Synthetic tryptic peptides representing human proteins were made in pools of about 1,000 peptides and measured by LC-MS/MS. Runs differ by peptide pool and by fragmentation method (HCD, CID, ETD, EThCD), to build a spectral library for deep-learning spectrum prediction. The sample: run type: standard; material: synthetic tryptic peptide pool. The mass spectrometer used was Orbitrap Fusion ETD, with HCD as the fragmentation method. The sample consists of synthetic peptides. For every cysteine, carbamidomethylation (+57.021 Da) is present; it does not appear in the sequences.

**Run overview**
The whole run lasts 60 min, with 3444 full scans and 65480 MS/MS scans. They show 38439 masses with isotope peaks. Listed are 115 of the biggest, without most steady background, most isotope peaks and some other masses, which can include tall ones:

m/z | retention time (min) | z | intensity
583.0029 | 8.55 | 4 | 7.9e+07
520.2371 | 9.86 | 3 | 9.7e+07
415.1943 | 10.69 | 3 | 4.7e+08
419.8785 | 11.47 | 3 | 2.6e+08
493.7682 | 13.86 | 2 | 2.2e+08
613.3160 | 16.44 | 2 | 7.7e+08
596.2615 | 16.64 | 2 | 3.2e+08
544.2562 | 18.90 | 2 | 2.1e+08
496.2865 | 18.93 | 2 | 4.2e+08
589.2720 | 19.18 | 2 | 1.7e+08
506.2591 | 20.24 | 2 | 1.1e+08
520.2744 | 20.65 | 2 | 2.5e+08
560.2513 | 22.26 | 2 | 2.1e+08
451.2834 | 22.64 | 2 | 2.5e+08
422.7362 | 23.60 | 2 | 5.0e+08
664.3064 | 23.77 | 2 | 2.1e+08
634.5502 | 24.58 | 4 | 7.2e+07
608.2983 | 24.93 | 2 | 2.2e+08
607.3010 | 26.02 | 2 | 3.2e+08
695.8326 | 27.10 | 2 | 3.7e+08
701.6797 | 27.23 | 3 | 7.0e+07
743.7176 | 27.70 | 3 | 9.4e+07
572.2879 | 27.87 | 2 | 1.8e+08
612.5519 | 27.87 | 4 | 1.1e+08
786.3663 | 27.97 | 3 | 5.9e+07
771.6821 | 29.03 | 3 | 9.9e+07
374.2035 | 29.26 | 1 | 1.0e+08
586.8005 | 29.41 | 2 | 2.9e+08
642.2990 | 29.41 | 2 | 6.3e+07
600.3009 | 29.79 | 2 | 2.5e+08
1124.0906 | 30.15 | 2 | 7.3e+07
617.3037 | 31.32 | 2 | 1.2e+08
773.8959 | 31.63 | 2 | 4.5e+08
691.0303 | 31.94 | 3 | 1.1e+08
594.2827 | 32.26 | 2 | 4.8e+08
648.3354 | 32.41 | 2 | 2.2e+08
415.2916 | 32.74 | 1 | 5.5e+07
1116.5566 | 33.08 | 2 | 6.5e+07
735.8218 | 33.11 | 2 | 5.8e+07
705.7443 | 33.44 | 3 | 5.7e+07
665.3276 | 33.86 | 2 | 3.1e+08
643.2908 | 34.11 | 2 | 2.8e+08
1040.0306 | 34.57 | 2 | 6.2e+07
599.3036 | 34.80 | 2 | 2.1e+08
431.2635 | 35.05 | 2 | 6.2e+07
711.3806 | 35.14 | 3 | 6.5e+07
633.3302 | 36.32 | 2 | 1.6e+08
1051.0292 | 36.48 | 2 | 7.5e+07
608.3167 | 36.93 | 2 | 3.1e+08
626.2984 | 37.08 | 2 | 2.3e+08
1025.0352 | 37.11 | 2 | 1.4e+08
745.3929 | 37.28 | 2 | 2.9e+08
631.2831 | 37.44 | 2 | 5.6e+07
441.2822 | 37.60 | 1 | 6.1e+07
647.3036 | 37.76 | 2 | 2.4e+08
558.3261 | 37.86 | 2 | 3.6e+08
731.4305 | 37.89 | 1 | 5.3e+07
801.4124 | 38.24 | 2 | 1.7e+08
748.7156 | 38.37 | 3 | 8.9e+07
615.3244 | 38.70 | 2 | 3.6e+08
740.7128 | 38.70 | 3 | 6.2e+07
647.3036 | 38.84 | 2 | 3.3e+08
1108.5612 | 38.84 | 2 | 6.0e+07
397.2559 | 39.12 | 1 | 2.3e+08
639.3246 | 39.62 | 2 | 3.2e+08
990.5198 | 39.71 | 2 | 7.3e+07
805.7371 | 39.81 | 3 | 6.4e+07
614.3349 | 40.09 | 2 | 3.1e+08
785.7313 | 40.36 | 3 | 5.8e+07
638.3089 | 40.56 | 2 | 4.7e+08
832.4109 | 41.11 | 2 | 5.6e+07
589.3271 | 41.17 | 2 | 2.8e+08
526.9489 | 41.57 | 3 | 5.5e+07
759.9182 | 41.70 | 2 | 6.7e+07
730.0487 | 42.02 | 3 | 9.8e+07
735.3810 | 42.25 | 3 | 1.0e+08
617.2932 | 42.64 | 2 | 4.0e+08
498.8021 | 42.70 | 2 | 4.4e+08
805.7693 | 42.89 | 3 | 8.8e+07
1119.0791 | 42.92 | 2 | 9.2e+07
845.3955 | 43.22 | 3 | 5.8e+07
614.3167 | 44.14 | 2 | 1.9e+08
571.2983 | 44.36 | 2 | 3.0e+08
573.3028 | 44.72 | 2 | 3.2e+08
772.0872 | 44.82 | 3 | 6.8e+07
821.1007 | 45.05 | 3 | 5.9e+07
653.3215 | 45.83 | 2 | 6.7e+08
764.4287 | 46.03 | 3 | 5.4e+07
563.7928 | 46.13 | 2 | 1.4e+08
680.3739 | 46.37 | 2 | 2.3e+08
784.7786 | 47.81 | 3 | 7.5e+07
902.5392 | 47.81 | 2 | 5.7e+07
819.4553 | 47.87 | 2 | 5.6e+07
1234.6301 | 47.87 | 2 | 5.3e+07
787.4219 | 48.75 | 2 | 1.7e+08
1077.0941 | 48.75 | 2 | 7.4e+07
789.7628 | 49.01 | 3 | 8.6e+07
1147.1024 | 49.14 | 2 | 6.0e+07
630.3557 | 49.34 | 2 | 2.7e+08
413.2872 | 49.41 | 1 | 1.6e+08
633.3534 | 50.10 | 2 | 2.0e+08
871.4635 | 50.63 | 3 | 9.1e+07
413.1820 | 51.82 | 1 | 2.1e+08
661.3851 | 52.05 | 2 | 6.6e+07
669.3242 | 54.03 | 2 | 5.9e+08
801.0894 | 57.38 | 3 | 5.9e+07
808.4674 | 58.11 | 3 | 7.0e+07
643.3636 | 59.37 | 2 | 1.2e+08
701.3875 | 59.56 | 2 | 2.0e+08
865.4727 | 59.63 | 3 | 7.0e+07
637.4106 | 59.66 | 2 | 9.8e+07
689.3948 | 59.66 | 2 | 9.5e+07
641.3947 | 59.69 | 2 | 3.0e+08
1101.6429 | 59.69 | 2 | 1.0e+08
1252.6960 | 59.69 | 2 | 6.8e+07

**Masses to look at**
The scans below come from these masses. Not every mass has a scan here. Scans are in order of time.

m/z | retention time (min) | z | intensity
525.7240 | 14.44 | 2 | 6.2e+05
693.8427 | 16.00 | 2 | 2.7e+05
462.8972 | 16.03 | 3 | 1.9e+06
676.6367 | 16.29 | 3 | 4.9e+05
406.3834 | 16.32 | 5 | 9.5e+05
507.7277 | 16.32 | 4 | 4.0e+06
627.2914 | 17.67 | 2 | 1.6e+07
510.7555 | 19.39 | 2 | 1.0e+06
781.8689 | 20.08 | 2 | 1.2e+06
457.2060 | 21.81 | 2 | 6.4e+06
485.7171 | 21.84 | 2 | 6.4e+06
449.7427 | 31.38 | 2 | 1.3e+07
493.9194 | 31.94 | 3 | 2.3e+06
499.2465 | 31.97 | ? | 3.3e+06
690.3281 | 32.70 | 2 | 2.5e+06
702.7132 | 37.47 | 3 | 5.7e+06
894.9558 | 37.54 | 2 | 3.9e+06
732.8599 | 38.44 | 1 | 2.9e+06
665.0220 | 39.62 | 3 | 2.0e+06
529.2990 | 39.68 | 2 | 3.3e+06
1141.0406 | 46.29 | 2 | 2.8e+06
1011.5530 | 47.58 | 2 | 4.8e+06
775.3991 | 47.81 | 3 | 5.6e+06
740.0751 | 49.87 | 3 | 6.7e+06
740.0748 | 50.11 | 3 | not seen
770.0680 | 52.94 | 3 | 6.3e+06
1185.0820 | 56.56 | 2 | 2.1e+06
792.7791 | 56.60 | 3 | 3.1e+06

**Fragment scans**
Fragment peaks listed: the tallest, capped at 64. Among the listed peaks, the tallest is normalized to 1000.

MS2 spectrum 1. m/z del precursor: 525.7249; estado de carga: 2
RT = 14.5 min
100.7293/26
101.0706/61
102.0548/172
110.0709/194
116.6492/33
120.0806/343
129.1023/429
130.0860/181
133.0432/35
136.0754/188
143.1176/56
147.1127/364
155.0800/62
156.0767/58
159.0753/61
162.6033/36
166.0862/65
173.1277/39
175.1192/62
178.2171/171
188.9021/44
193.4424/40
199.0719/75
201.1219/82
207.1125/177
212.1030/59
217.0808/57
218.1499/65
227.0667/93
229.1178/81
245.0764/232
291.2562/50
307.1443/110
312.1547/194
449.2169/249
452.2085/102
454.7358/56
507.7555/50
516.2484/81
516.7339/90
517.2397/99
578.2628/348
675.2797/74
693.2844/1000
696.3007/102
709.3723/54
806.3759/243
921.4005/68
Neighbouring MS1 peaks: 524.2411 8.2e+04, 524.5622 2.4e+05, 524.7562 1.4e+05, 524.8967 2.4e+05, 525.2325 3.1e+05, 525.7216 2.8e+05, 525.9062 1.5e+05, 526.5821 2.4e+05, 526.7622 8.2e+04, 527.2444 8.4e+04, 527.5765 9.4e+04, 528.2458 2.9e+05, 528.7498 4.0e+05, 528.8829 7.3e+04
Ion assignments: 147.1127 is y1 | 218.1499 is y2 | 449.2169 is y4 | 578.2628 is y5 | 693.2844 is y6 | 806.3759 is y7 | 921.4005 is y8 | 245.0764 is b2 | 129.1023 is y1-H2O | 130.0860 is y1-NH3 | 201.1219 is y2-NH3 | 675.2797 is y6-H2O | 227.0667 is b2-H2O | 102.0548 is a1 | 217.0808 is a2 | 229.1178 is internal-DI | 133.0432 is imm(C(cam))
Shortlist:
1. EDIDECAAK	99%

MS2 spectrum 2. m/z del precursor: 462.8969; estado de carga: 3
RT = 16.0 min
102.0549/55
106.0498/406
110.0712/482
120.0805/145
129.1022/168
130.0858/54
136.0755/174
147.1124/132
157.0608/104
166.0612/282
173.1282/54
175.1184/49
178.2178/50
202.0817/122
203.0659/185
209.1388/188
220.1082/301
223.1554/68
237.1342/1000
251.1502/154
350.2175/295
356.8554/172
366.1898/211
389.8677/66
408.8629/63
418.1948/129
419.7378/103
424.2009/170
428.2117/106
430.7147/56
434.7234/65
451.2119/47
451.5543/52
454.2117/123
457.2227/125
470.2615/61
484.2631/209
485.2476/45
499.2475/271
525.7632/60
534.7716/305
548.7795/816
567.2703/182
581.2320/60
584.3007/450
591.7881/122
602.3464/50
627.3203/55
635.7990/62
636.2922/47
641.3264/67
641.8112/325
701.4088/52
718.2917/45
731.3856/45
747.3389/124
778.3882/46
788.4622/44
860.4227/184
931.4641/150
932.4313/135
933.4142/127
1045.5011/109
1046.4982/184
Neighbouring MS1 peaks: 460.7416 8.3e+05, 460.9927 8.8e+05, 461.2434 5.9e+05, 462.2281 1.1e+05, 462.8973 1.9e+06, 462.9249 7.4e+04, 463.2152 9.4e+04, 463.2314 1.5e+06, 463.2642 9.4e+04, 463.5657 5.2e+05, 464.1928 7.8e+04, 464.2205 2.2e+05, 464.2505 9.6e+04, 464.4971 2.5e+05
Ion assignments: 106.0498 is y1 | 237.1342 is b2 | 350.2175 is b3 | 701.4088 is b6 | 419.7378 is b7++ | 484.2631 is b8++ | 548.7795 is b9++ | 584.3007 is b10++ | 641.3264 is b11++ | 202.0817 is y2-H2O | 203.0659 is y2-NH3 | 567.2703 is y10-NH3++ | 635.7990 is y11-NH3++ | 209.1388 is a2 | 457.2227 is precursor-NH3+++ | 223.1554 is internal-HI-CO | 251.1502 is internal-HI | 102.0549 is imm(E) | 110.0712 is imm(H) | 636.2922 is y11-NH3++ isotope
Shortlist:
1. VHITLHHEEANS	99%

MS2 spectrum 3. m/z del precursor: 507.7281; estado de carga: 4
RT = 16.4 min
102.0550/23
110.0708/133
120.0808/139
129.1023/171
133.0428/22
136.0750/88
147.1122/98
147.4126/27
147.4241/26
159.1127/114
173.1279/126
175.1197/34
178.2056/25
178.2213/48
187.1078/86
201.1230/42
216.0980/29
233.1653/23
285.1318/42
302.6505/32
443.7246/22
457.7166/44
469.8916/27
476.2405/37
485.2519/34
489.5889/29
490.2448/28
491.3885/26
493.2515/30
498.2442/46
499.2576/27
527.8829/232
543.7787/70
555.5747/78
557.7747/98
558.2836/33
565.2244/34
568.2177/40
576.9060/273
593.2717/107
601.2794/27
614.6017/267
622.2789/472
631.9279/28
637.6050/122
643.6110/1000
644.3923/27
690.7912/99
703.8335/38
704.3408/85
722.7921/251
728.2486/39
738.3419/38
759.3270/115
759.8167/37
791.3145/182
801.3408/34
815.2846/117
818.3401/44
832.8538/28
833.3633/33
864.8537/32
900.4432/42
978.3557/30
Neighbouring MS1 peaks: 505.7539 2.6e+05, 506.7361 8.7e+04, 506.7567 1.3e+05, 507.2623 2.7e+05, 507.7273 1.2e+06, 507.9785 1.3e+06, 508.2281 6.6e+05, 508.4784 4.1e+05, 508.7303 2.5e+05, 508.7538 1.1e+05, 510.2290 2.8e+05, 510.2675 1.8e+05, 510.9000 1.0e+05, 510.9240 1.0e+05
Ion assignments: 147.1122 is y1 | 568.2177 is y5 | 728.2486 is y6 | 815.2846 is y7 | 978.3557 is y8 | 722.7921 is y13++ | 791.3145 is y14++ | 527.8829 is y14+++ | 864.8537 is y15++ | 576.9060 is y15+++ | 614.6017 is y16+++ | 643.6110 is y17+++ | 187.1078 is b2 | 129.1023 is y1-H2O | 690.7912 is y13-CH4SO++ | 759.3270 is y14-CH4SO++ | 832.8538 is y15-CH4SO++ | 159.1127 is a2 | 173.1279 is internal-SL-CO | 201.1230 is internal-SL | 285.1318 is internal-FH | 485.2519 is internal-SLFH | 110.0708 is imm(H) | 120.0808 is imm(F) | 133.0428 is imm(C(cam)) | 136.0750 is imm(Y) | 759.8167 is y14-CH4SO++ isotope | 833.3633 is y15-CH4SO++ isotope
Shortlist:
1. VSLFHGGKSHYSCGGCM(ox)K	99%

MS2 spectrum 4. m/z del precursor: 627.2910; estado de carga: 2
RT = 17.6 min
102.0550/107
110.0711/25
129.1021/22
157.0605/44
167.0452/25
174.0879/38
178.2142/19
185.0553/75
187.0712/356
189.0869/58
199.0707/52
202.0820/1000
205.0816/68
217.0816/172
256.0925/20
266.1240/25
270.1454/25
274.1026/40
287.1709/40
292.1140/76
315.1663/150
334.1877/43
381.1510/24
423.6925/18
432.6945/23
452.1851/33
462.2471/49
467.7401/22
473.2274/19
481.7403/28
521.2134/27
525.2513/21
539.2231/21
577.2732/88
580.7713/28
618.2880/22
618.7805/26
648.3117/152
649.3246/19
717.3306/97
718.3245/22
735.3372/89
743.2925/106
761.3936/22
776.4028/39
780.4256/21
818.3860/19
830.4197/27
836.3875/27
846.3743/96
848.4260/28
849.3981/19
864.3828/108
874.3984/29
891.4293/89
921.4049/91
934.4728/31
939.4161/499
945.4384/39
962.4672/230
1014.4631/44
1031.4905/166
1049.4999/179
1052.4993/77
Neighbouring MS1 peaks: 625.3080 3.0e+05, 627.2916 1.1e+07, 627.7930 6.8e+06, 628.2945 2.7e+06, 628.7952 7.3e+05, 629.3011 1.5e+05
Ion assignments: 205.0816 is y2 | 292.1140 is y3 | 743.2925 is y7 | 939.4161 is y9 | 1052.4993 is y10 | 202.0820 is b2 | 315.1663 is b3 | 776.4028 is b7 | 891.4293 is b8 | 962.4672 is b9 | 481.7403 is b9++ | 1049.4999 is b10 | 525.2513 is b10++ | 187.0712 is y2-H2O | 274.1026 is y3-H2O | 921.4049 is y9-H2O | 185.0553 is b2-NH3 | 874.3984 is b8-NH3 | 945.4384 is b9-NH3 | 473.2274 is b9-NH3++ | 1031.4905 is b10-H2O | 580.7713 is b11-H2O++ | 174.0879 is a2 | 287.1709 is a3 | 934.4728 is a9 | 618.2880 is precursor-H2O++ | 618.7805 is precursor-NH3++ | 189.0869 is internal-SE-CO | 199.0707 is internal-SE-H2O | 217.0816 is internal-SE | 266.1240 is internal-HQ | 334.1877 is internal-PVH | 381.1510 is internal-HQD | 452.1851 is internal-HQDA | 462.2471 is internal-PVHQ | 577.2732 is internal-PVHQD | 648.3117 is internal-PVHQDA | 102.0550 is imm(E) | 110.0711 is imm(H) | 649.3246 is internal-PVHQDA isotope
Shortlist:
1. SNLPVHQDASEG	99%

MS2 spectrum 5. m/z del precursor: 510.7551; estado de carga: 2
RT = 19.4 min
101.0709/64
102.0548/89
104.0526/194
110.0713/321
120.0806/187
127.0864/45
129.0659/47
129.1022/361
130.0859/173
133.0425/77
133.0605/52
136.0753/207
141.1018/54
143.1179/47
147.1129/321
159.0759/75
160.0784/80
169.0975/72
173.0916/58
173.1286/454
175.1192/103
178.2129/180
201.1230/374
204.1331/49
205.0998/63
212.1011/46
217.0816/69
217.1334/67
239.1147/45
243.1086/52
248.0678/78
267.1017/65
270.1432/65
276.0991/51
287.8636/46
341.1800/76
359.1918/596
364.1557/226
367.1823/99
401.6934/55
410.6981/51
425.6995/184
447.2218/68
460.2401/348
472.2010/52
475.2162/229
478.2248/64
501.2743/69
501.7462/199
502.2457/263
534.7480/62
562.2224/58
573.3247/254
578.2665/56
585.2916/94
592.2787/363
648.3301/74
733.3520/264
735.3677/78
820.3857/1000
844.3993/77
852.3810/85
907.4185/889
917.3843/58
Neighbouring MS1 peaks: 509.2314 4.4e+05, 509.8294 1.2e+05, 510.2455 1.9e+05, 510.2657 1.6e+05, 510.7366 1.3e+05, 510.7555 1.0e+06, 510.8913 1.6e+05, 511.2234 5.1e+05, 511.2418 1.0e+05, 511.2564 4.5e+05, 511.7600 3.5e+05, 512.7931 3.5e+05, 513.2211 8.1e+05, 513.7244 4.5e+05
Ion assignments: 147.1129 is y1 | 359.1918 is y3 | 460.2401 is y4 | 573.3247 is y5 | 733.3520 is y6 | 367.1823 is y6++ | 820.3857 is y7 | 410.6981 is y7++ | 907.4185 is y8 | 201.1230 is b2 | 129.1022 is y1-H2O | 130.0859 is y1-NH3 | 341.1800 is y3-H2O | 401.6934 is y7-H2O++ | 270.1432 is b3-H2O | 173.1286 is a2 | 501.7462 is precursor-H2O++ | 502.2457 is precursor-NH3++ | 248.0678 is internal-SC | 133.0425 is imm(C(cam))
Shortlist:
1. LSSCITPDK	99%

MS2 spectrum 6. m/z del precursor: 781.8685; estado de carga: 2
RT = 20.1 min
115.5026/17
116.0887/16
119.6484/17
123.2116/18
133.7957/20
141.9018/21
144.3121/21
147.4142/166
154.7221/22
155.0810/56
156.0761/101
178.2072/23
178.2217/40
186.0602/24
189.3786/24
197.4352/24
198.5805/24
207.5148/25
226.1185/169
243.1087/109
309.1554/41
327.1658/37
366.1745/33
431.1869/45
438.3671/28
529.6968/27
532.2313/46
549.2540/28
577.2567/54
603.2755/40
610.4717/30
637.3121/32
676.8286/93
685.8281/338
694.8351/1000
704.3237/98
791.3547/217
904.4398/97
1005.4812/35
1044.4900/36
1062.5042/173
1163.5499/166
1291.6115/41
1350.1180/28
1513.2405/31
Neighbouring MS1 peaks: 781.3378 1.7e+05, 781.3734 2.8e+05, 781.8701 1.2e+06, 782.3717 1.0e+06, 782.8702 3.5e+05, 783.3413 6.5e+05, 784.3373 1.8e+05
Ion assignments: 156.0761 is y1 | 243.1087 is y2 | 431.1869 is y4 | 532.2313 is y5 | 603.2755 is y6 | 704.3237 is y7 | 791.3547 is y8 | 904.4398 is y9 | 1005.4812 is y10 | 1062.5042 is y11 | 1163.5499 is y12 | 1291.6115 is y14 | 694.8351 is y15++ | 1044.4900 is y11-H2O | 637.3121 is y14-H2O++ | 685.8281 is y15-H2O++ | 155.0810 is internal-PG | 226.1185 is internal-PGA | 327.1658 is internal-PGAT
Shortlist:
1. SSPGATGTLSTATSTSH	99%

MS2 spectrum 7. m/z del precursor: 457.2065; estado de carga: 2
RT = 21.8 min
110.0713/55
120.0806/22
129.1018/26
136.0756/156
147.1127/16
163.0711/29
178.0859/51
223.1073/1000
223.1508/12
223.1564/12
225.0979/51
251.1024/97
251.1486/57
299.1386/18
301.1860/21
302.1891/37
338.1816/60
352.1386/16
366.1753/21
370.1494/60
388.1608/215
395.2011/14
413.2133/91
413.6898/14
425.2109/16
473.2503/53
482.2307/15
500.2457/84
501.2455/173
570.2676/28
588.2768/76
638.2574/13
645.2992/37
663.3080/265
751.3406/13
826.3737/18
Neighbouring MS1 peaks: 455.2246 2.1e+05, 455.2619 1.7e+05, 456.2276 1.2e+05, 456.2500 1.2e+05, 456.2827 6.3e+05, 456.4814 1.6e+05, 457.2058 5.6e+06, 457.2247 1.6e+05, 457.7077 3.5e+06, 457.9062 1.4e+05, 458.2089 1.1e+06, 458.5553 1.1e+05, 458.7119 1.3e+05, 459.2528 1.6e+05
Ion assignments: 163.0711 is y2 | 413.2133 is y4 | 500.2457 is y5 | 663.3080 is y6 | 826.3737 is y7 | 413.6898 is y7++ | 251.1024 is b2 | 638.2574 is b5 | 751.3406 is b6 | 395.2011 is y4-H2O | 482.2307 is y5-H2O | 645.2992 is y6-H2O | 223.1073 is a2 | 223.1564 is internal-HL-CO | 225.0979 is internal-SH | 251.1486 is internal-HL | 338.1816 is internal-SHL | 370.1494 is internal-YSH-H2O | 388.1608 is internal-YSH | 425.2109 is internal-SHLS | 501.2455 is internal-YSHL | 110.0713 is imm(H) | 136.0756 is imm(Y)
Shortlist:
1. SYYSHLSG	99%

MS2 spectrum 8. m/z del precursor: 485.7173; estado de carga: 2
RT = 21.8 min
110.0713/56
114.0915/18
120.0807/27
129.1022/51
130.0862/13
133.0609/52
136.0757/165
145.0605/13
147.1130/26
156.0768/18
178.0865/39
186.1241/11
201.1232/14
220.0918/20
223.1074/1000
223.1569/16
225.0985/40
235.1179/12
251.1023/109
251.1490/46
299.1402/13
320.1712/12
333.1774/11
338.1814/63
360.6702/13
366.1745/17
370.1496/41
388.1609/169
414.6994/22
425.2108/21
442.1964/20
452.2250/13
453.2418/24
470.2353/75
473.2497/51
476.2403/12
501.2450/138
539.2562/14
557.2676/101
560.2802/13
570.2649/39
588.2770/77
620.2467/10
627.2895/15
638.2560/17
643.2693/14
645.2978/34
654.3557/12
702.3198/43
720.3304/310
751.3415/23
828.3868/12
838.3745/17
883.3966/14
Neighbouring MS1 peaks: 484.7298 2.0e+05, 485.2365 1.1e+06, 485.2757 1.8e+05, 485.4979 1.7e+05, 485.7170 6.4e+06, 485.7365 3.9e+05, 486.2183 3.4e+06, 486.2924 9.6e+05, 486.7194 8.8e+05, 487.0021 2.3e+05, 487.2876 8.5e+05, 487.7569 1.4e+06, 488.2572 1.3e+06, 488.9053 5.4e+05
Compared with scan 7, the neutral mass is about 57.02 Da heavier. The two peak together, so the shorter may have broken off the longer in the ion source. Recurring here: that scan's b2, b5 and b6. Moved by the same mass: that scan's y2 to 220.0918 (y3 here), y4 to 470.2353 (y5 here), y5 to 557.2676 (y6 here), y6 to 720.3304 (y7 here), y7 to 883.3966 (y8 here).
Ion assignments: 133.0609 is y2 | 220.0918 is y3 | 333.1774 is y4 | 470.2353 is y5 | 557.2676 is y6 | 720.3304 is y7 | 360.6702 is y7++ | 883.3966 is y8 | 442.1964 is y8++ | 251.1023 is b2 | 638.2560 is b5 | 751.3415 is b6 | 838.3745 is b7 | 452.2250 is y5-H2O | 539.2562 is y6-H2O | 702.3198 is y7-H2O | 620.2467 is b5-H2O | 223.1074 is a2 | 145.0605 is internal-SG | 201.1232 is internal-LS | 223.1569 is internal-HL-CO | 225.0985 is internal-SH | 251.1490 is internal-HL | 320.1712 is internal-SHL-H2O | 338.1814 is internal-SHL | 370.1496 is internal-YSH-H2O | 388.1609 is internal-YSH | 425.2108 is internal-SHLS | 501.2450 is internal-YSHL | 110.0713 is imm(H) | 136.0757 is imm(Y)
Shortlist:
1. SYYSHLSGG	99%

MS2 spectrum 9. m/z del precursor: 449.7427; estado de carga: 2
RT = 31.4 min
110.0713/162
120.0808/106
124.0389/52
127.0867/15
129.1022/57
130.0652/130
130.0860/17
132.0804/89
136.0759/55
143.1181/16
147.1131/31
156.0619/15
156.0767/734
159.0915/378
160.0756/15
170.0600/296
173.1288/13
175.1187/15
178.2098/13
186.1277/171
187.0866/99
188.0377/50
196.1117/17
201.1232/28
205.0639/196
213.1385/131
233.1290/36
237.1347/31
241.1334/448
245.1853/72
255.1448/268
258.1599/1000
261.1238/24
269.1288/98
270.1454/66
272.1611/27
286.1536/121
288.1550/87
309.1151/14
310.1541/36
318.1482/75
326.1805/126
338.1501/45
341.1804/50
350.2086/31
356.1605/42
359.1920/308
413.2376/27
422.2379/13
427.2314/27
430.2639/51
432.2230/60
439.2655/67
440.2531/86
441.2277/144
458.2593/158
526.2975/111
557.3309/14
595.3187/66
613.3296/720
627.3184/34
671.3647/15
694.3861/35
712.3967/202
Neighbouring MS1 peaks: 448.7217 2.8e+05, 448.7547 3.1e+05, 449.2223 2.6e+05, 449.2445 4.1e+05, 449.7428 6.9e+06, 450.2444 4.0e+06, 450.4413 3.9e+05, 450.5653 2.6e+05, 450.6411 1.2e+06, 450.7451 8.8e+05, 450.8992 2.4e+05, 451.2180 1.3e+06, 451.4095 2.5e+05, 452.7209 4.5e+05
Ion assignments: 156.0767 is y1 | 255.1448 is y2 | 326.1805 is y3 | 439.2655 is y4 | 526.2975 is y5 | 613.3296 is y6 | 712.3967 is y7 | 286.1536 is b2 | 237.1347 is y2-H2O | 595.3187 is y6-H2O | 694.3861 is y7-H2O | 258.1599 is a2 | 441.2277 is precursor-NH3++ | 173.1288 is internal-SL-CO | 201.1232 is internal-SL | 270.1454 is internal-SSL-H2O | 272.1611 is internal-SLA | 288.1550 is internal-SSL | 359.1920 is internal-SSLA | 110.0713 is imm(H) | 159.0915 is imm(W)
Shortlist:
1. WVSSLAVH	99%

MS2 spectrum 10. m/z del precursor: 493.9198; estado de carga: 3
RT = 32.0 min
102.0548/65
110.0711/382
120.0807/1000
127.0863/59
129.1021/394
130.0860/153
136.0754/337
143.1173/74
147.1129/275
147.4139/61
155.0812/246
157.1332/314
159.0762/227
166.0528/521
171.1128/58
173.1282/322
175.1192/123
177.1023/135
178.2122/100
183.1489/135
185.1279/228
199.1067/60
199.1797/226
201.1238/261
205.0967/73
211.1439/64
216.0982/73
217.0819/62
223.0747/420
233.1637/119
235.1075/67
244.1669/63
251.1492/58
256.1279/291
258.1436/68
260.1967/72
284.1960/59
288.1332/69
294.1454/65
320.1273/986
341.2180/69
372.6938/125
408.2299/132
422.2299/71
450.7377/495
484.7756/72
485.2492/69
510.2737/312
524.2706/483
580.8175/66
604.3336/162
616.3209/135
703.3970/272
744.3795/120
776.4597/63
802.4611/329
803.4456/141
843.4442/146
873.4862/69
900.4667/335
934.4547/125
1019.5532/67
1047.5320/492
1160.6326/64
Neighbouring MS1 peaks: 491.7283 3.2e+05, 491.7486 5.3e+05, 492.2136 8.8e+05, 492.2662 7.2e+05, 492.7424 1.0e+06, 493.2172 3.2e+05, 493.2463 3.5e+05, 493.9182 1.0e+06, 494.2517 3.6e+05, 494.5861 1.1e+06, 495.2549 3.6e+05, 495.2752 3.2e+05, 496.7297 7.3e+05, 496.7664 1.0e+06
Ion assignments: 166.0528 is y1 | 223.0747 is y2 | 320.1273 is y3 | 251.1492 is b4++ | 616.3209 is b5 | 744.3795 is b6 | 372.6938 is b6++ | 843.4442 is b7 | 422.2299 is b7++ | 900.4667 is b8 | 450.7377 is b8++ | 1047.5320 is b9 | 524.2706 is b9++ | 1160.6326 is b10 | 580.8175 is b10++ | 102.0548 is y1-CH4SO | 159.0762 is y2-CH4SO | 256.1279 is y3-CH4SO | 199.1797 is a2 | 1019.5532 is a9 | 127.0863 is internal-PG-CO | 155.0812 is internal-PG | 177.1023 is internal-GF-CO | 183.1489 is internal-IP-CO | 205.0967 is internal-GF | 211.1439 is internal-IP | 110.0711 is imm(H) | 120.0807 is imm(F)
Shortlist:
1. LIHHDQVGFIPGM(ox)	99%

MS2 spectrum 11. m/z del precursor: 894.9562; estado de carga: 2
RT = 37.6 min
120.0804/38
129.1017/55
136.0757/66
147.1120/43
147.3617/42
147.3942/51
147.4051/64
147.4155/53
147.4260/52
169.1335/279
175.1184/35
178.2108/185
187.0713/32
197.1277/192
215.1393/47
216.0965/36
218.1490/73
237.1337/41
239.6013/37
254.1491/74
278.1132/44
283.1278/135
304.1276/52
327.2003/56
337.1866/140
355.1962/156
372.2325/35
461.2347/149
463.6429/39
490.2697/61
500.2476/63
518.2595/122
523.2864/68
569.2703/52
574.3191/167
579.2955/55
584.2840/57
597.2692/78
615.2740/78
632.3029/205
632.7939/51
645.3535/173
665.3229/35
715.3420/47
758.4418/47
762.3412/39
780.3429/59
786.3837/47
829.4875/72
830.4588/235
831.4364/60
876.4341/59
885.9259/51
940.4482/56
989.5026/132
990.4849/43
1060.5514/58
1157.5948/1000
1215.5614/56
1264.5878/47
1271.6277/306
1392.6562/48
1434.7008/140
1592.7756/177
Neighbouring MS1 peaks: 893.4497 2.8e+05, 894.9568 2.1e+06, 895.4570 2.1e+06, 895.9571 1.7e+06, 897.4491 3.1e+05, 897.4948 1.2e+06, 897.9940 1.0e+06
Ion assignments: 147.1120 is y1 | 218.1490 is y2 | 461.2347 is y4 | 574.3191 is y5 | 645.3535 is y6 | 758.4418 is y7 | 989.5026 is y9 | 1060.5514 is y10 | 1157.5948 is y11 | 579.2955 is y11++ | 1271.6277 is y12 | 1434.7008 is y13 | 1592.7756 is y15 | 197.1277 is b2 | 254.1491 is b3 | 355.1962 is b4 | 518.2595 is b5 | 632.3029 is b6 | 129.1017 is y1-H2O | 337.1866 is b4-H2O | 500.2476 is b5-H2O | 615.2740 is b6-NH3 | 169.1335 is a2 | 327.2003 is a4 | 490.2697 is a5 | 278.1132 is internal-YN | 584.2840 is internal-PACALA | 136.0757 is imm(Y)
Shortlist:
1. PVGTYNPACALALNEAK	99%

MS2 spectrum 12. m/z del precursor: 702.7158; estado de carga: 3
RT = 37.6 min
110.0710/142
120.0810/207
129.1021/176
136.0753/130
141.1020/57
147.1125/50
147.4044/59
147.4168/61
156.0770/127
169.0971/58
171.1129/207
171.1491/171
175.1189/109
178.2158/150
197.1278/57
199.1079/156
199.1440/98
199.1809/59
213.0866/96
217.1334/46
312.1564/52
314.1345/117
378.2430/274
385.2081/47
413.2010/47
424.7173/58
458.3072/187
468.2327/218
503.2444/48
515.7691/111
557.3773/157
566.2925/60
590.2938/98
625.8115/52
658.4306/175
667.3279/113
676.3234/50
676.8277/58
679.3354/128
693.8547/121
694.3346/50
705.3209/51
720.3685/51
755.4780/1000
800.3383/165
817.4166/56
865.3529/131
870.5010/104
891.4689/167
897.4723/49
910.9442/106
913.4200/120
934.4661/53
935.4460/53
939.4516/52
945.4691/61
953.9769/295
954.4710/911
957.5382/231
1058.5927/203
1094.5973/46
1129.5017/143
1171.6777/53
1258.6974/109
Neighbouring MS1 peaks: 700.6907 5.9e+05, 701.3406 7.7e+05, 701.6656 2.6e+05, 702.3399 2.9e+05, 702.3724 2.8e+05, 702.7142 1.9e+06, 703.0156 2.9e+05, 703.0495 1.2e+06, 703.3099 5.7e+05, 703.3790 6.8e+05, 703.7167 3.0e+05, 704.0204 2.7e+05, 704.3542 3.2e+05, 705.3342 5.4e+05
Ion assignments: 175.1189 is y1 | 458.3072 is y4 | 557.3773 is y5 | 658.4306 is y6 | 755.4780 is y7 | 378.2430 is y7++ | 870.5010 is y8 | 957.5382 is y9 | 1058.5927 is y10 | 1171.6777 is y11 | 1258.6974 is y12 | 199.1079 is b2 | 314.1345 is b3 | 413.2010 is b4 | 720.3685 is b7 | 424.7173 is b8++ | 468.2327 is b9++ | 676.3234 is b13++ | 515.7691 is b10-H2O++ | 566.2925 is b11-H2O++ | 667.3279 is b13-H2O++ | 171.1129 is a2 | 385.2081 is a4 | 213.0866 is internal-PD | 312.1564 is internal-PDV | 110.0710 is imm(H) | 676.8277 is b13++ isotope
Shortlist:
1. TPDVGLHQSLTSDPTVAVLR	90%

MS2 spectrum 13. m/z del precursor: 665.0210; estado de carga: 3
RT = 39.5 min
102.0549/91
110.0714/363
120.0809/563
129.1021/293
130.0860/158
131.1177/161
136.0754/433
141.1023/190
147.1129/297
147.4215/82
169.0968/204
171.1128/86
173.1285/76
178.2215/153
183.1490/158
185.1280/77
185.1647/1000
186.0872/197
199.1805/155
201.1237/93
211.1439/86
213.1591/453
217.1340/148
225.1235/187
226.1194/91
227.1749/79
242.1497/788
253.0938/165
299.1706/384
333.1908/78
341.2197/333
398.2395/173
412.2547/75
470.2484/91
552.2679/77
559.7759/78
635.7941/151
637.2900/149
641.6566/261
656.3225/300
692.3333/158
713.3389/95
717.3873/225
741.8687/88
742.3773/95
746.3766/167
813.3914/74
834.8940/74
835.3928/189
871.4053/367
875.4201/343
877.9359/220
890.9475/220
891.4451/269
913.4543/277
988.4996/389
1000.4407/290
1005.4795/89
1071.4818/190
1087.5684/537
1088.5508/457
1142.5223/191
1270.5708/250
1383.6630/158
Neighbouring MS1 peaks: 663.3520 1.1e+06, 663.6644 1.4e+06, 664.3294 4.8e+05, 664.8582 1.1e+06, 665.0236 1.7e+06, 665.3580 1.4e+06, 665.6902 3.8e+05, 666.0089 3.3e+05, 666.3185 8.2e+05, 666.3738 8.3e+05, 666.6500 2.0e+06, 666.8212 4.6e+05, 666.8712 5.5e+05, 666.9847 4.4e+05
Ion assignments: 147.1129 is y1 | 333.1908 is y2 | 470.2484 is y3 | 656.3225 is y5 | 713.3389 is y6 | 871.4053 is y8 | 1000.4407 is y9 | 1071.4818 is y10 | 1142.5223 is y11 | 1270.5708 is y13 | 635.7941 is y13++ | 1383.6630 is y14 | 692.3333 is y14++ | 741.8687 is y15++ | 890.9475 is y18++ | 213.1591 is b2 | 398.2395 is b4 | 129.1021 is y1-H2O | 130.0860 is y1-NH3 | 185.1647 is a2 | 242.1497 is internal-LGA | 299.1706 is internal-IGQ | 341.2197 is internal-QLV | 412.2547 is internal-IGQL | 102.0549 is imm(E) | 110.0714 is imm(H) | 742.3773 is y15++ isotope | 891.4451 is y18++ isotope
Shortlist:
1. VIGQLVLGAAAEGTGGEHWK	99%

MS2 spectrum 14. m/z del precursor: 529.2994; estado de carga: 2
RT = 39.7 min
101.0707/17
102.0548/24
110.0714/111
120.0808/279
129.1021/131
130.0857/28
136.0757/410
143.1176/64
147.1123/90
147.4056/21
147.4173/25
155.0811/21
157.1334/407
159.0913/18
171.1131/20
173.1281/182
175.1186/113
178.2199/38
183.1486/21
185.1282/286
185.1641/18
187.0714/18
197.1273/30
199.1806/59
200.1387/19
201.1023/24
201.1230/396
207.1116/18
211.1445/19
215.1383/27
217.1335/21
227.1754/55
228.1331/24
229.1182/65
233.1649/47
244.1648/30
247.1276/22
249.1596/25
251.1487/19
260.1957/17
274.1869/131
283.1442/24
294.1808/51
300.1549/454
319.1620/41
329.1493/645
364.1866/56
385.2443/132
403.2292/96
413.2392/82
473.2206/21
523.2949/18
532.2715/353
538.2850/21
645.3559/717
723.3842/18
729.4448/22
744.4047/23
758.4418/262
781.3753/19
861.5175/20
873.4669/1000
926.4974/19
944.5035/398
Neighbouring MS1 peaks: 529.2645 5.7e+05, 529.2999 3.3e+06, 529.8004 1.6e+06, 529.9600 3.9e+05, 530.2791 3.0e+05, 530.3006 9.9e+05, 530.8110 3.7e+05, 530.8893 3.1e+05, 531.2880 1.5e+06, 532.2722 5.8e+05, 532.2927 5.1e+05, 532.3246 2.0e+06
Ion assignments: 175.1186 is y1 | 274.1869 is y2 | 403.2292 is y3 | 532.2715 is y4 | 645.3559 is y5 | 758.4418 is y6 | 873.4669 is y7 | 944.5035 is y8 | 185.1282 is b2 | 300.1549 is b3 | 413.2392 is b4 | 926.4974 is y8-H2O | 157.1334 is a2 | 385.2443 is a4 | 187.0714 is internal-AD | 199.1806 is internal-IL-CO | 201.1230 is internal-DI-CO | 227.1754 is internal-IL | 229.1182 is internal-DI | 102.0548 is imm(E)
Shortlist:
1. LADILEEVR	99%

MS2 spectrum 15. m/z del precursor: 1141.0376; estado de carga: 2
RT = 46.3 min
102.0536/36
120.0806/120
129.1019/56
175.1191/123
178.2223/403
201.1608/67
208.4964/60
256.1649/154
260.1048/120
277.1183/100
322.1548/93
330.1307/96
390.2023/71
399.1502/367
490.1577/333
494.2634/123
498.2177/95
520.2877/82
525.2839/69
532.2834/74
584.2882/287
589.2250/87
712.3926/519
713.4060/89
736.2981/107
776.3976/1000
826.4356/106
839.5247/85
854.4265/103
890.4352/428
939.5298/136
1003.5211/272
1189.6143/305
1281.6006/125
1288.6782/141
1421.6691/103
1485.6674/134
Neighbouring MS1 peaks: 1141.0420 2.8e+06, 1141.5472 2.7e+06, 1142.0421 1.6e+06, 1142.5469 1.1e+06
Ion assignments: 494.2634 is y4 | 776.3976 is y7 | 890.4352 is y8 | 1003.5211 is y9 | 1189.6143 is y11 | 1288.6782 is y12 | 330.1307 is b3 | 490.1577 is b4 | 589.2250 is b5 | 736.2981 is b6 | 129.1019 is y1-H2O | 390.2023 is y3-NH3 | 712.3926 is y7-CH4SO | 826.4356 is y8-CH4SO | 939.5298 is y9-CH4SO | 260.1048 is internal-VC | 102.0536 is imm(E) | 120.0806 is imm(F) | 713.4060 is y7-CH4SO isotope
Shortlist:
1. DDVCVFQEVSVLNPGQSM(ox)IK	90%

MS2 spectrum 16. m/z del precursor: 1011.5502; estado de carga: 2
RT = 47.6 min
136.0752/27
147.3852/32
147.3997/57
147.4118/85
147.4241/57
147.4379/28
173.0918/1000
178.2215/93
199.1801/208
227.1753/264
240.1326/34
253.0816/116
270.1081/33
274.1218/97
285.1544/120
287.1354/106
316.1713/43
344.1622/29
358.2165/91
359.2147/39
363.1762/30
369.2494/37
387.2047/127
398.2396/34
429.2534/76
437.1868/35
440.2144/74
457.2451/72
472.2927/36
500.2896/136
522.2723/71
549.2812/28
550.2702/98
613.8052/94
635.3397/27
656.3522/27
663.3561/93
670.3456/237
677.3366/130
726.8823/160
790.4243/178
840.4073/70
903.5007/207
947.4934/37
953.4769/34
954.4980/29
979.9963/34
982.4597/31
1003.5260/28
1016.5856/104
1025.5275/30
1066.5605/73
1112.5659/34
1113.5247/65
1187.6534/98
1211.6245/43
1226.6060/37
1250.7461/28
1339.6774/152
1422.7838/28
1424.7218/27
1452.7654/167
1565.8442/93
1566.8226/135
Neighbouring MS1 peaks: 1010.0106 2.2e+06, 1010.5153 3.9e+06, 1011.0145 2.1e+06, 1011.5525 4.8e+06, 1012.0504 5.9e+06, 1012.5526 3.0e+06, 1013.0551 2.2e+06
Ion assignments: 173.0918 is y2 | 287.1354 is y3 | 344.1622 is y4 | 457.2451 is y5 | 227.1753 is b2 | 358.2165 is b3 | 429.2534 is b4 | 500.2896 is b5 | 663.3561 is b6 | 1025.5275 is b10 | 1112.5659 is b11 | 1211.6245 is b12 | 1339.6774 is b13 | 670.3456 is b13++ | 1452.7654 is b14 | 726.8823 is b14++ | 1565.8442 is b15 | 270.1081 is y3-NH3 | 440.2144 is y5-NH3 | 199.1801 is a2 | 472.2927 is a5 | 274.1218 is internal-MAA | 285.1544 is internal-LGN | 316.1713 is internal-IMA | 363.1762 is internal-PAGH | 387.2047 is internal-IMAA | 398.2396 is internal-ILGN | 437.1868 is internal-MAAY | 549.2812 is internal-PAGHSV | 136.0752 is imm(Y) | 359.2147 is b3 isotope | 1566.8226 is b15 isotope
Shortlist:
1. IIMAAYPAGHSVQLILGNPG	99%

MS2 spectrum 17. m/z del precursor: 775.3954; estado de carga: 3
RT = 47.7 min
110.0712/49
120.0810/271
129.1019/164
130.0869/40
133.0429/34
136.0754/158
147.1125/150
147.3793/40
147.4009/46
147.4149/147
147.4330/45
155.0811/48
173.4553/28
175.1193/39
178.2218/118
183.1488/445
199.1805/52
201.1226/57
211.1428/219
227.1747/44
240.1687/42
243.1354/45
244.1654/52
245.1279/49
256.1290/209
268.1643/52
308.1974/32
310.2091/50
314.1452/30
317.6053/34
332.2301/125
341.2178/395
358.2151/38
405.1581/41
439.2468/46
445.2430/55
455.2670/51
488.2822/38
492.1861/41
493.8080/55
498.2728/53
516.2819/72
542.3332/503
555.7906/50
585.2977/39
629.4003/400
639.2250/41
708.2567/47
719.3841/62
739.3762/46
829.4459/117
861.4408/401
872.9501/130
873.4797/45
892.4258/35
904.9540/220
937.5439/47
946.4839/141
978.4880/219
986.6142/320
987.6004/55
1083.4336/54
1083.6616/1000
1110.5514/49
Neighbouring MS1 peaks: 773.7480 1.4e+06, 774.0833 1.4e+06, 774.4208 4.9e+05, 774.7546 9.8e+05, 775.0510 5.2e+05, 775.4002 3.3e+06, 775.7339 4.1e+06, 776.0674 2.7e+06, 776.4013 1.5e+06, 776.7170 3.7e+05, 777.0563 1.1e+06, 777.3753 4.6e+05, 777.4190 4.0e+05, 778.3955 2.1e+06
Ion assignments: 147.1125 is y1 | 332.2301 is y3 | 629.4003 is y6 | 986.6142 is y9 | 493.8080 is y9++ | 1083.6616 is y10 | 542.3332 is y10++ | 739.3762 is y13++ | 861.4408 is y15++ | 904.9540 is y16++ | 978.4880 is y17++ | 155.0811 is b2 | 256.1290 is b3 | 516.2819 is b5 | 129.1019 is y1-H2O | 130.0869 is y1-NH3 | 829.4459 is y15-CH4SO++ | 872.9501 is y16-CH4SO++ | 946.4839 is y17-CH4SO++ | 498.2728 is b5-H2O | 585.2977 is b6-H2O | 488.2822 is a5 | 183.1488 is internal-PL-CO | 201.1226 is internal-TV | 211.1428 is internal-PL | 245.1279 is internal-PF | 308.1974 is internal-PPL | 358.2151 is internal-PLF | 405.1581 is internal-PFC | 445.2430 is internal-IFSP | 455.2670 is internal-PPLF | 492.1861 is internal-SPFC | 639.2250 is internal-PFCSM(ox) | 120.0810 is imm(F) | 133.0429 is imm(C(cam))
Shortlist:
1. GPTIFSPFCSM(ox)PPLFPTVGKK	90%

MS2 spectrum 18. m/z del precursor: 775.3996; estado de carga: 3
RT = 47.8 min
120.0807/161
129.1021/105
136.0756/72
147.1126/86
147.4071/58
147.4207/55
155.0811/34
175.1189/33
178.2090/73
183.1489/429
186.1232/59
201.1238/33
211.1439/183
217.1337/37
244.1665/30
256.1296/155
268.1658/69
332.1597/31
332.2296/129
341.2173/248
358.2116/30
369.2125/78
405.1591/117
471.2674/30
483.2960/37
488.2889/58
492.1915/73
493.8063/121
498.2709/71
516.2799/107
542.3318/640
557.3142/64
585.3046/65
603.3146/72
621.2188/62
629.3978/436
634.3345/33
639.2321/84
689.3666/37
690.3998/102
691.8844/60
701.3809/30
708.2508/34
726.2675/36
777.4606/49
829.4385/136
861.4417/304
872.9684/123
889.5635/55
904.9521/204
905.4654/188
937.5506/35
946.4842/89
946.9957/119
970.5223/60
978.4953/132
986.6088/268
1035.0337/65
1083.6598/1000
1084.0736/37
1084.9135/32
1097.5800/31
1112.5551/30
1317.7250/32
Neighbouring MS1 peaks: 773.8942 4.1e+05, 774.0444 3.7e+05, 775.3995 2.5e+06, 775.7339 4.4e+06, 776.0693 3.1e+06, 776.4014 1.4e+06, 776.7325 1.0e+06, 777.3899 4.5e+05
Same precursor as scan 17 and at about the same time. Recurring here: scan 17's y6, y9, y9++, y10, y10++, y15++, y16++ and y17++.
Ion assignments: 147.1126 is y1 | 332.2296 is y3 | 629.3978 is y6 | 986.6088 is y9 | 493.8063 is y9++ | 1083.6598 is y10 | 542.3318 is y10++ | 1317.7250 is y12 | 861.4417 is y15++ | 904.9521 is y16++ | 978.4953 is y17++ | 1035.0337 is y18++ | 155.0811 is b2 | 256.1296 is b3 | 369.2125 is b4 | 516.2799 is b5 | 603.3146 is b6 | 129.1021 is y1-H2O | 829.4385 is y15-CH4SO++ | 872.9684 is y16-CH4SO++ | 946.4842 is y17-CH4SO++ | 498.2709 is b5-H2O | 585.3046 is b6-H2O | 341.2173 is a4 | 488.2889 is a5 | 183.1489 is internal-PL-CO | 186.1232 is internal-GK | 201.1238 is internal-TV | 211.1439 is internal-PL | 332.1597 is internal-FSP | 358.2116 is internal-PLF | 405.1591 is internal-PFC | 483.2960 is internal-PTVGK | 492.1915 is internal-SPFC | 639.2321 is internal-PFCSM(ox) | 120.0807 is imm(F) | 905.4654 is y16++ isotope | 946.9957 is y17-CH4SO++ isotope
Shortlist:
1. GPTIFSPFCSM(ox)PPLFPTVGKK	99%

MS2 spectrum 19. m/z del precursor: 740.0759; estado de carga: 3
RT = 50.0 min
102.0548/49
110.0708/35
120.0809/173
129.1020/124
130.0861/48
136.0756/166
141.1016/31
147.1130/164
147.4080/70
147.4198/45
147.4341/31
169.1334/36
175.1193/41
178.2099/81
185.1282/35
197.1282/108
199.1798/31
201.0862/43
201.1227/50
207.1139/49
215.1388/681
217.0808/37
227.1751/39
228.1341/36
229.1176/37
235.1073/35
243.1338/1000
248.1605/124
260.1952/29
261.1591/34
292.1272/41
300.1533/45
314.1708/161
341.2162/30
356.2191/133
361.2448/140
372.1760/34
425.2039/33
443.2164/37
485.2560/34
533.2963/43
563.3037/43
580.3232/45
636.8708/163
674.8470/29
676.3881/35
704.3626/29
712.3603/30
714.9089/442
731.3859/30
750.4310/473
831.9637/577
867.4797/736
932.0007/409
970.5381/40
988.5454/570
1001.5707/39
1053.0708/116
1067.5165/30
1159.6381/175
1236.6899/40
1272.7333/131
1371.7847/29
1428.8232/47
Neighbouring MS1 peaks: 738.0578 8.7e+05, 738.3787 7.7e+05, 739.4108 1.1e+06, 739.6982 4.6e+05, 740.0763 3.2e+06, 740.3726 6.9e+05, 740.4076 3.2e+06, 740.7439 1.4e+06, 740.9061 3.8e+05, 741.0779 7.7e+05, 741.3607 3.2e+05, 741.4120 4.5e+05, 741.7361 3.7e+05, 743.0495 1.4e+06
Ion assignments: 147.1130 is y1 | 248.1605 is y2 | 361.2448 is y3 | 533.2963 is y5 | 1001.5707 is y9 | 1159.6381 is y11 | 580.3232 is y11++ | 1272.7333 is y12 | 636.8708 is y12++ | 1371.7847 is y13 | 1428.8232 is y14 | 714.9089 is y14++ | 750.4310 is y15++ | 831.9637 is y16++ | 867.4797 is y17++ | 932.0007 is y18++ | 988.5454 is y19++ | 1053.0708 is y20++ | 243.1338 is b2 | 356.2191 is b3 | 485.2560 is b4 | 129.1020 is y1-H2O | 130.0861 is y1-NH3 | 215.1388 is a2 | 185.1282 is internal-AL | 201.0862 is internal-EA | 201.1227 is internal-IS | 207.1139 is internal-AY-CO | 228.1341 is internal-AGV | 229.1176 is internal-DL | 235.1073 is internal-AY | 292.1272 is internal-YAG | 314.1708 is internal-LEA | 341.2162 is internal-AGVI | 372.1760 is internal-ELE | 443.2164 is internal-ELEA | 102.0548 is imm(E) | 136.0756 is imm(Y)
Shortlist:
1. LELEAYAGVISALRAQGDLTK	99%

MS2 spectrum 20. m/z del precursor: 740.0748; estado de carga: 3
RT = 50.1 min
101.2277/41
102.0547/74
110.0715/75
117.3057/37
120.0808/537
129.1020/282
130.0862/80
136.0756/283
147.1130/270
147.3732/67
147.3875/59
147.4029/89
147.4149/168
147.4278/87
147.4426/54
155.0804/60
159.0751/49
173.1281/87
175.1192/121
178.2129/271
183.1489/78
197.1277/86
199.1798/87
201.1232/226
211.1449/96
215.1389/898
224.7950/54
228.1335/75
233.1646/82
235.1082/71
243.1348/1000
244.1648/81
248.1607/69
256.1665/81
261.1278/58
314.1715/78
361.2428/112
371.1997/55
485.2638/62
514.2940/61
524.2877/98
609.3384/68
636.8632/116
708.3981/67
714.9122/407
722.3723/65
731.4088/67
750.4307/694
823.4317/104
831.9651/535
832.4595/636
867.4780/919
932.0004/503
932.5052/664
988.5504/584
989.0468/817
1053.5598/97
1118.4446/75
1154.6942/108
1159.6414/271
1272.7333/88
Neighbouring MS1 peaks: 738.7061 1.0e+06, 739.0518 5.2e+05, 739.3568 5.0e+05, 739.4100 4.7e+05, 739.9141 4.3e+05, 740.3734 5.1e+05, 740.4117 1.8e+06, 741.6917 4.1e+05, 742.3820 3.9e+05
Same precursor as scan 19 and at about the same time. Recurring here: scan 19's y12, y12++, y14++, y15++, y16++, y17++, y18++ and y19++.
Ion assignments: 147.1130 is y1 | 248.1607 is y2 | 361.2428 is y3 | 1159.6414 is y11 | 1272.7333 is y12 | 636.8632 is y12++ | 714.9122 is y14++ | 750.4307 is y15++ | 831.9651 is y16++ | 867.4780 is y17++ | 932.0004 is y18++ | 988.5504 is y19++ | 243.1348 is b2 | 485.2638 is b4 | 129.1020 is y1-H2O | 130.0862 is y1-NH3 | 215.1389 is a2 | 159.0751 is internal-SA | 173.1281 is internal-IS-CO | 201.1232 is internal-IS | 228.1335 is internal-AGV | 235.1082 is internal-AY | 314.1715 is internal-LEA | 102.0547 is imm(E) | 136.0756 is imm(Y) | 832.4595 is y16++ isotope | 932.5052 is y18++ isotope | 989.0468 is y19++ isotope
Shortlist:
1. LELEAYAGVISALRAQGDLTK	99%

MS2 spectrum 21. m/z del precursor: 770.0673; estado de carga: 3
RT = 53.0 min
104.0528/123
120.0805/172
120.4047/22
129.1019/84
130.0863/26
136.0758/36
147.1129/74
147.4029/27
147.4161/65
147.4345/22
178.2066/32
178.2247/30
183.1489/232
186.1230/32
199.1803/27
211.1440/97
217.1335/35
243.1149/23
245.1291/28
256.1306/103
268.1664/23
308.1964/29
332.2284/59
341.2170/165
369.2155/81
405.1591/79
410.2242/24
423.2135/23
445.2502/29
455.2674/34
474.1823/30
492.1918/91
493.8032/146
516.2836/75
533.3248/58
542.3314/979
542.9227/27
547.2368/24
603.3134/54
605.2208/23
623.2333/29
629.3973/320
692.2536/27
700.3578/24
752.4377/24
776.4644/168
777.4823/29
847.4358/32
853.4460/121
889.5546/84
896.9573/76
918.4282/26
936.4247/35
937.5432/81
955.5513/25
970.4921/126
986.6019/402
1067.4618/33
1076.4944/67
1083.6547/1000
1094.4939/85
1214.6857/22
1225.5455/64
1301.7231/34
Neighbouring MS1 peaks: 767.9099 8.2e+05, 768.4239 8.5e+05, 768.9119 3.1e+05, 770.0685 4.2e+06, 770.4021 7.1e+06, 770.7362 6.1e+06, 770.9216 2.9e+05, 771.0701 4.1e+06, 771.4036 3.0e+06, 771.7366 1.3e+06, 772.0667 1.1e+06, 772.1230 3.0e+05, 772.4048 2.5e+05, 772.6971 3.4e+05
Against scan 17, the neutral mass is about 15.98 Da lighter. Recurring here: scan 17's b5, y1, y3, y6, y9, y9++, y10 and y10++. Moved by the same mass, divided by the ion's charge: scan 17's y15++ to 853.4460, y16++ to 896.9573, y17++ to 970.4921.
Ion assignments: 147.1129 is y1 | 332.2284 is y3 | 629.3973 is y6 | 776.4644 is y7 | 889.5546 is y8 | 986.6019 is y9 | 493.8032 is y9++ | 1083.6547 is y10 | 542.3314 is y10++ | 1214.6857 is y11 | 1301.7231 is y12 | 853.4460 is y15++ | 896.9573 is y16++ | 970.4921 is y17++ | 256.1306 is b3 | 369.2155 is b4 | 516.2836 is b5 | 603.3134 is b6 | 700.3578 is b7 | 847.4358 is b8 | 1094.4939 is b10 | 1225.5455 is b11 | 129.1019 is y1-H2O | 130.0863 is y1-NH3 | 533.3248 is y10-H2O++ | 1076.4944 is b10-H2O | 341.2170 is a4 | 183.1489 is internal-PL-CO | 186.1230 is internal-GK | 211.1440 is internal-PL | 217.1335 is internal-PF-CO | 245.1291 is internal-PF | 308.1964 is internal-PPL | 405.1591 is internal-PFC | 445.2502 is internal-IFSP | 455.2674 is internal-PPLF | 492.1918 is internal-SPFC | 623.2333 is internal-PFCSM | 104.0528 is imm(M) | 120.0805 is imm(F)
Shortlist:
1. GPTIFSPFCSMPPLFPTVGKK	99%

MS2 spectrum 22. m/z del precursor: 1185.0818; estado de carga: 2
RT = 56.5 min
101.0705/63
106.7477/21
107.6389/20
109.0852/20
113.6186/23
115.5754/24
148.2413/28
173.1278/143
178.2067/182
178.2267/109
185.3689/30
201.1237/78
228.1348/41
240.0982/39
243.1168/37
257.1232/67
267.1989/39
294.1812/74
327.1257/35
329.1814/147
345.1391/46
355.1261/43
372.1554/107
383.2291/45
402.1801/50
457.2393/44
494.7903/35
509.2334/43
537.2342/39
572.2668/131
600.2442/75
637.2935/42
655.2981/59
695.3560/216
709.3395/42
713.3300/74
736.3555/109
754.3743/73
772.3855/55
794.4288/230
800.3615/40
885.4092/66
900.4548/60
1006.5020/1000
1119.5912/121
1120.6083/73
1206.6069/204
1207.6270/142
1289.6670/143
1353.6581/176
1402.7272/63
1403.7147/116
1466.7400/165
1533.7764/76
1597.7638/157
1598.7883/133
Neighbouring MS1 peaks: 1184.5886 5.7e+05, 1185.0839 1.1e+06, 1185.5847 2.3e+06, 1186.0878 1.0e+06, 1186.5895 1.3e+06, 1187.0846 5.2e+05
Ion assignments: 294.1812 is y2 | 695.3560 is y5 | 794.4288 is y6 | 1006.5020 is y8 | 1119.5912 is y9 | 1206.6069 is y10 | 1353.6581 is y11 | 1466.7400 is y12 | 1597.7638 is y13 | 201.1237 is b2 | 329.1814 is b3 | 457.2393 is b4 | 572.2668 is b5 | 772.3855 is b7 | 1289.6670 is y11-CH4SO | 1402.7272 is y12-CH4SO | 1533.7764 is y13-CH4SO | 655.2981 is b6-H2O | 754.3743 is b7-H2O | 885.4092 is b8-H2O | 173.1278 is a2 | 257.1232 is internal-QQ | 327.1257 is internal-QDT-H2O | 345.1391 is internal-QDT | 372.1554 is internal-QQD | 402.1801 is internal-CQL | 600.2442 is internal-PDVCQ | 713.3300 is internal-PDVCQL | 101.0705 is imm(Q) | 1120.6083 is y9 isotope | 1207.6270 is y10 isotope | 1598.7883 is y13 isotope
Shortlist:
1. SLQQDTVMLM(ox)SLPDVCQLFK	99%

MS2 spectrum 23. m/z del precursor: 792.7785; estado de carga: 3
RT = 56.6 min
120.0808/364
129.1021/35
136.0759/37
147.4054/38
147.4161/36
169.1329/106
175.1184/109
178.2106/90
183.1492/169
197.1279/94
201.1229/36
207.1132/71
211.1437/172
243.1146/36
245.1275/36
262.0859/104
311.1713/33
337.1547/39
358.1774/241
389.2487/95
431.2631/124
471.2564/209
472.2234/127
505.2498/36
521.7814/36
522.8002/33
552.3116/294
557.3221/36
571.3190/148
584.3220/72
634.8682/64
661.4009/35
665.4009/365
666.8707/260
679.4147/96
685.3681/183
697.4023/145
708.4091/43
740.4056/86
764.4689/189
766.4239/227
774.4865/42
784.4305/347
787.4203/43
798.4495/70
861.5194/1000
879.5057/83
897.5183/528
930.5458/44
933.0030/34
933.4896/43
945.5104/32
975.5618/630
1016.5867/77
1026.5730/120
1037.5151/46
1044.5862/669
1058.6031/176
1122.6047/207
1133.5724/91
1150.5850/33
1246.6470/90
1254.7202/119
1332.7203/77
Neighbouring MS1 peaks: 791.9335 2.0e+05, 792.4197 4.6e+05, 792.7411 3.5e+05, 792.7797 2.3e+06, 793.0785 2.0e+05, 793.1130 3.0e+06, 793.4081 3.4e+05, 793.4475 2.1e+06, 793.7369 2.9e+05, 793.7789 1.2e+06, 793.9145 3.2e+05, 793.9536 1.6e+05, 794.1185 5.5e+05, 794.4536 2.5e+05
Ion assignments: 175.1184 is y1 | 389.2487 is y3 | 552.3116 is y4 | 665.4009 is y5 | 764.4689 is y6 | 861.5194 is y7 | 431.2631 is y7++ | 975.5618 is y8 | 1122.6047 is y9 | 1332.7203 is y11 | 666.8707 is y11++ | 740.4056 is y12++ | 584.3220 is b5 | 685.3681 is b6 | 784.4305 is b7 | 897.5183 is b8 | 1044.5862 is b9 | 522.8002 is b9++ | 571.3190 is b10++ | 1254.7202 is b11 | 1058.6031 is y9-CH4SO | 634.8682 is y11-CH4SO++ | 708.4091 is y12-CH4SO++ | 766.4239 is b7-H2O | 879.5057 is b8-H2O | 1026.5730 is b9-H2O | 1016.5867 is a9 | 169.1329 is internal-PV-CO | 183.1492 is internal-PL-CO | 197.1279 is internal-PV | 201.1229 is internal-SL | 211.1437 is internal-PL | 245.1275 is internal-FP | 262.0859 is internal-M(ox)N | 311.1713 is internal-NPV | 358.1774 is internal-PLM(ox) | 472.2234 is internal-PLM(ox)N | 505.2498 is internal-FPLM(ox) | 120.0808 is imm(F) | 136.0759 is imm(Y)
Shortlist:
1. VSLFHTVIFPLM(ox)NPVIYTLR	99%

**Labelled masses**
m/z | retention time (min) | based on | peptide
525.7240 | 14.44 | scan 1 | EDIDECAAK
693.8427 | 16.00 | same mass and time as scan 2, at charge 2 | VHITLHHEEANS
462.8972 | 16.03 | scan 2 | VHITLHHEEANS
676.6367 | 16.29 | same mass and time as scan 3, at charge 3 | VSLFHGGKSHYSCGGCM(ox)K
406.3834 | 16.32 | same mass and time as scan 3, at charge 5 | VSLFHGGKSHYSCGGCM(ox)K
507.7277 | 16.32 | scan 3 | VSLFHGGKSHYSCGGCM(ox)K
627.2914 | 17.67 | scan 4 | SNLPVHQDASEG
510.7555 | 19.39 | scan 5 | LSSCITPDK
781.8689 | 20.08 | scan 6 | SSPGATGTLSTATSTSH
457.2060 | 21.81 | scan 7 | SYYSHLSG
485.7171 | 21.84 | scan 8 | SYYSHLSGG
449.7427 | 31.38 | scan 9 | WVSSLAVH
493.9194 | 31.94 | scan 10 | LIHHDQVGFIPGM(ox)
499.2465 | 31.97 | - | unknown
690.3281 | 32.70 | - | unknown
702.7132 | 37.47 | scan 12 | TPDVGLHQSLTSDPTVAVLR
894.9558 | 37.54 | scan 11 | PVGTYNPACALALNEAK
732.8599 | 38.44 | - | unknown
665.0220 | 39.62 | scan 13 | VIGQLVLGAAAEGTGGEHWK
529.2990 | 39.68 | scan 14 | LADILEEVR
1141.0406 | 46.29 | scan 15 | DDVCVFQEVSVLNPGQSM(ox)IK
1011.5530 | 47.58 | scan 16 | IIMAAYPAGHSVQLILGNPG
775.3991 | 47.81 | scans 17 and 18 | GPTIFSPFCSM(ox)PPLFPTVGKK
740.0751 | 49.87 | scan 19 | LELEAYAGVISALRAQGDLTK
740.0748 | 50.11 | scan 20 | LELEAYAGVISALRAQGDLTK
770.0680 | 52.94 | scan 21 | GPTIFSPFCSMPPLFPTVGKK
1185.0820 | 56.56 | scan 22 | SLQQDTVMLM(ox)SLPDVCQLFK
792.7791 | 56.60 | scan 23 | VSLFHTVIFPLM(ox)NPVIYTLR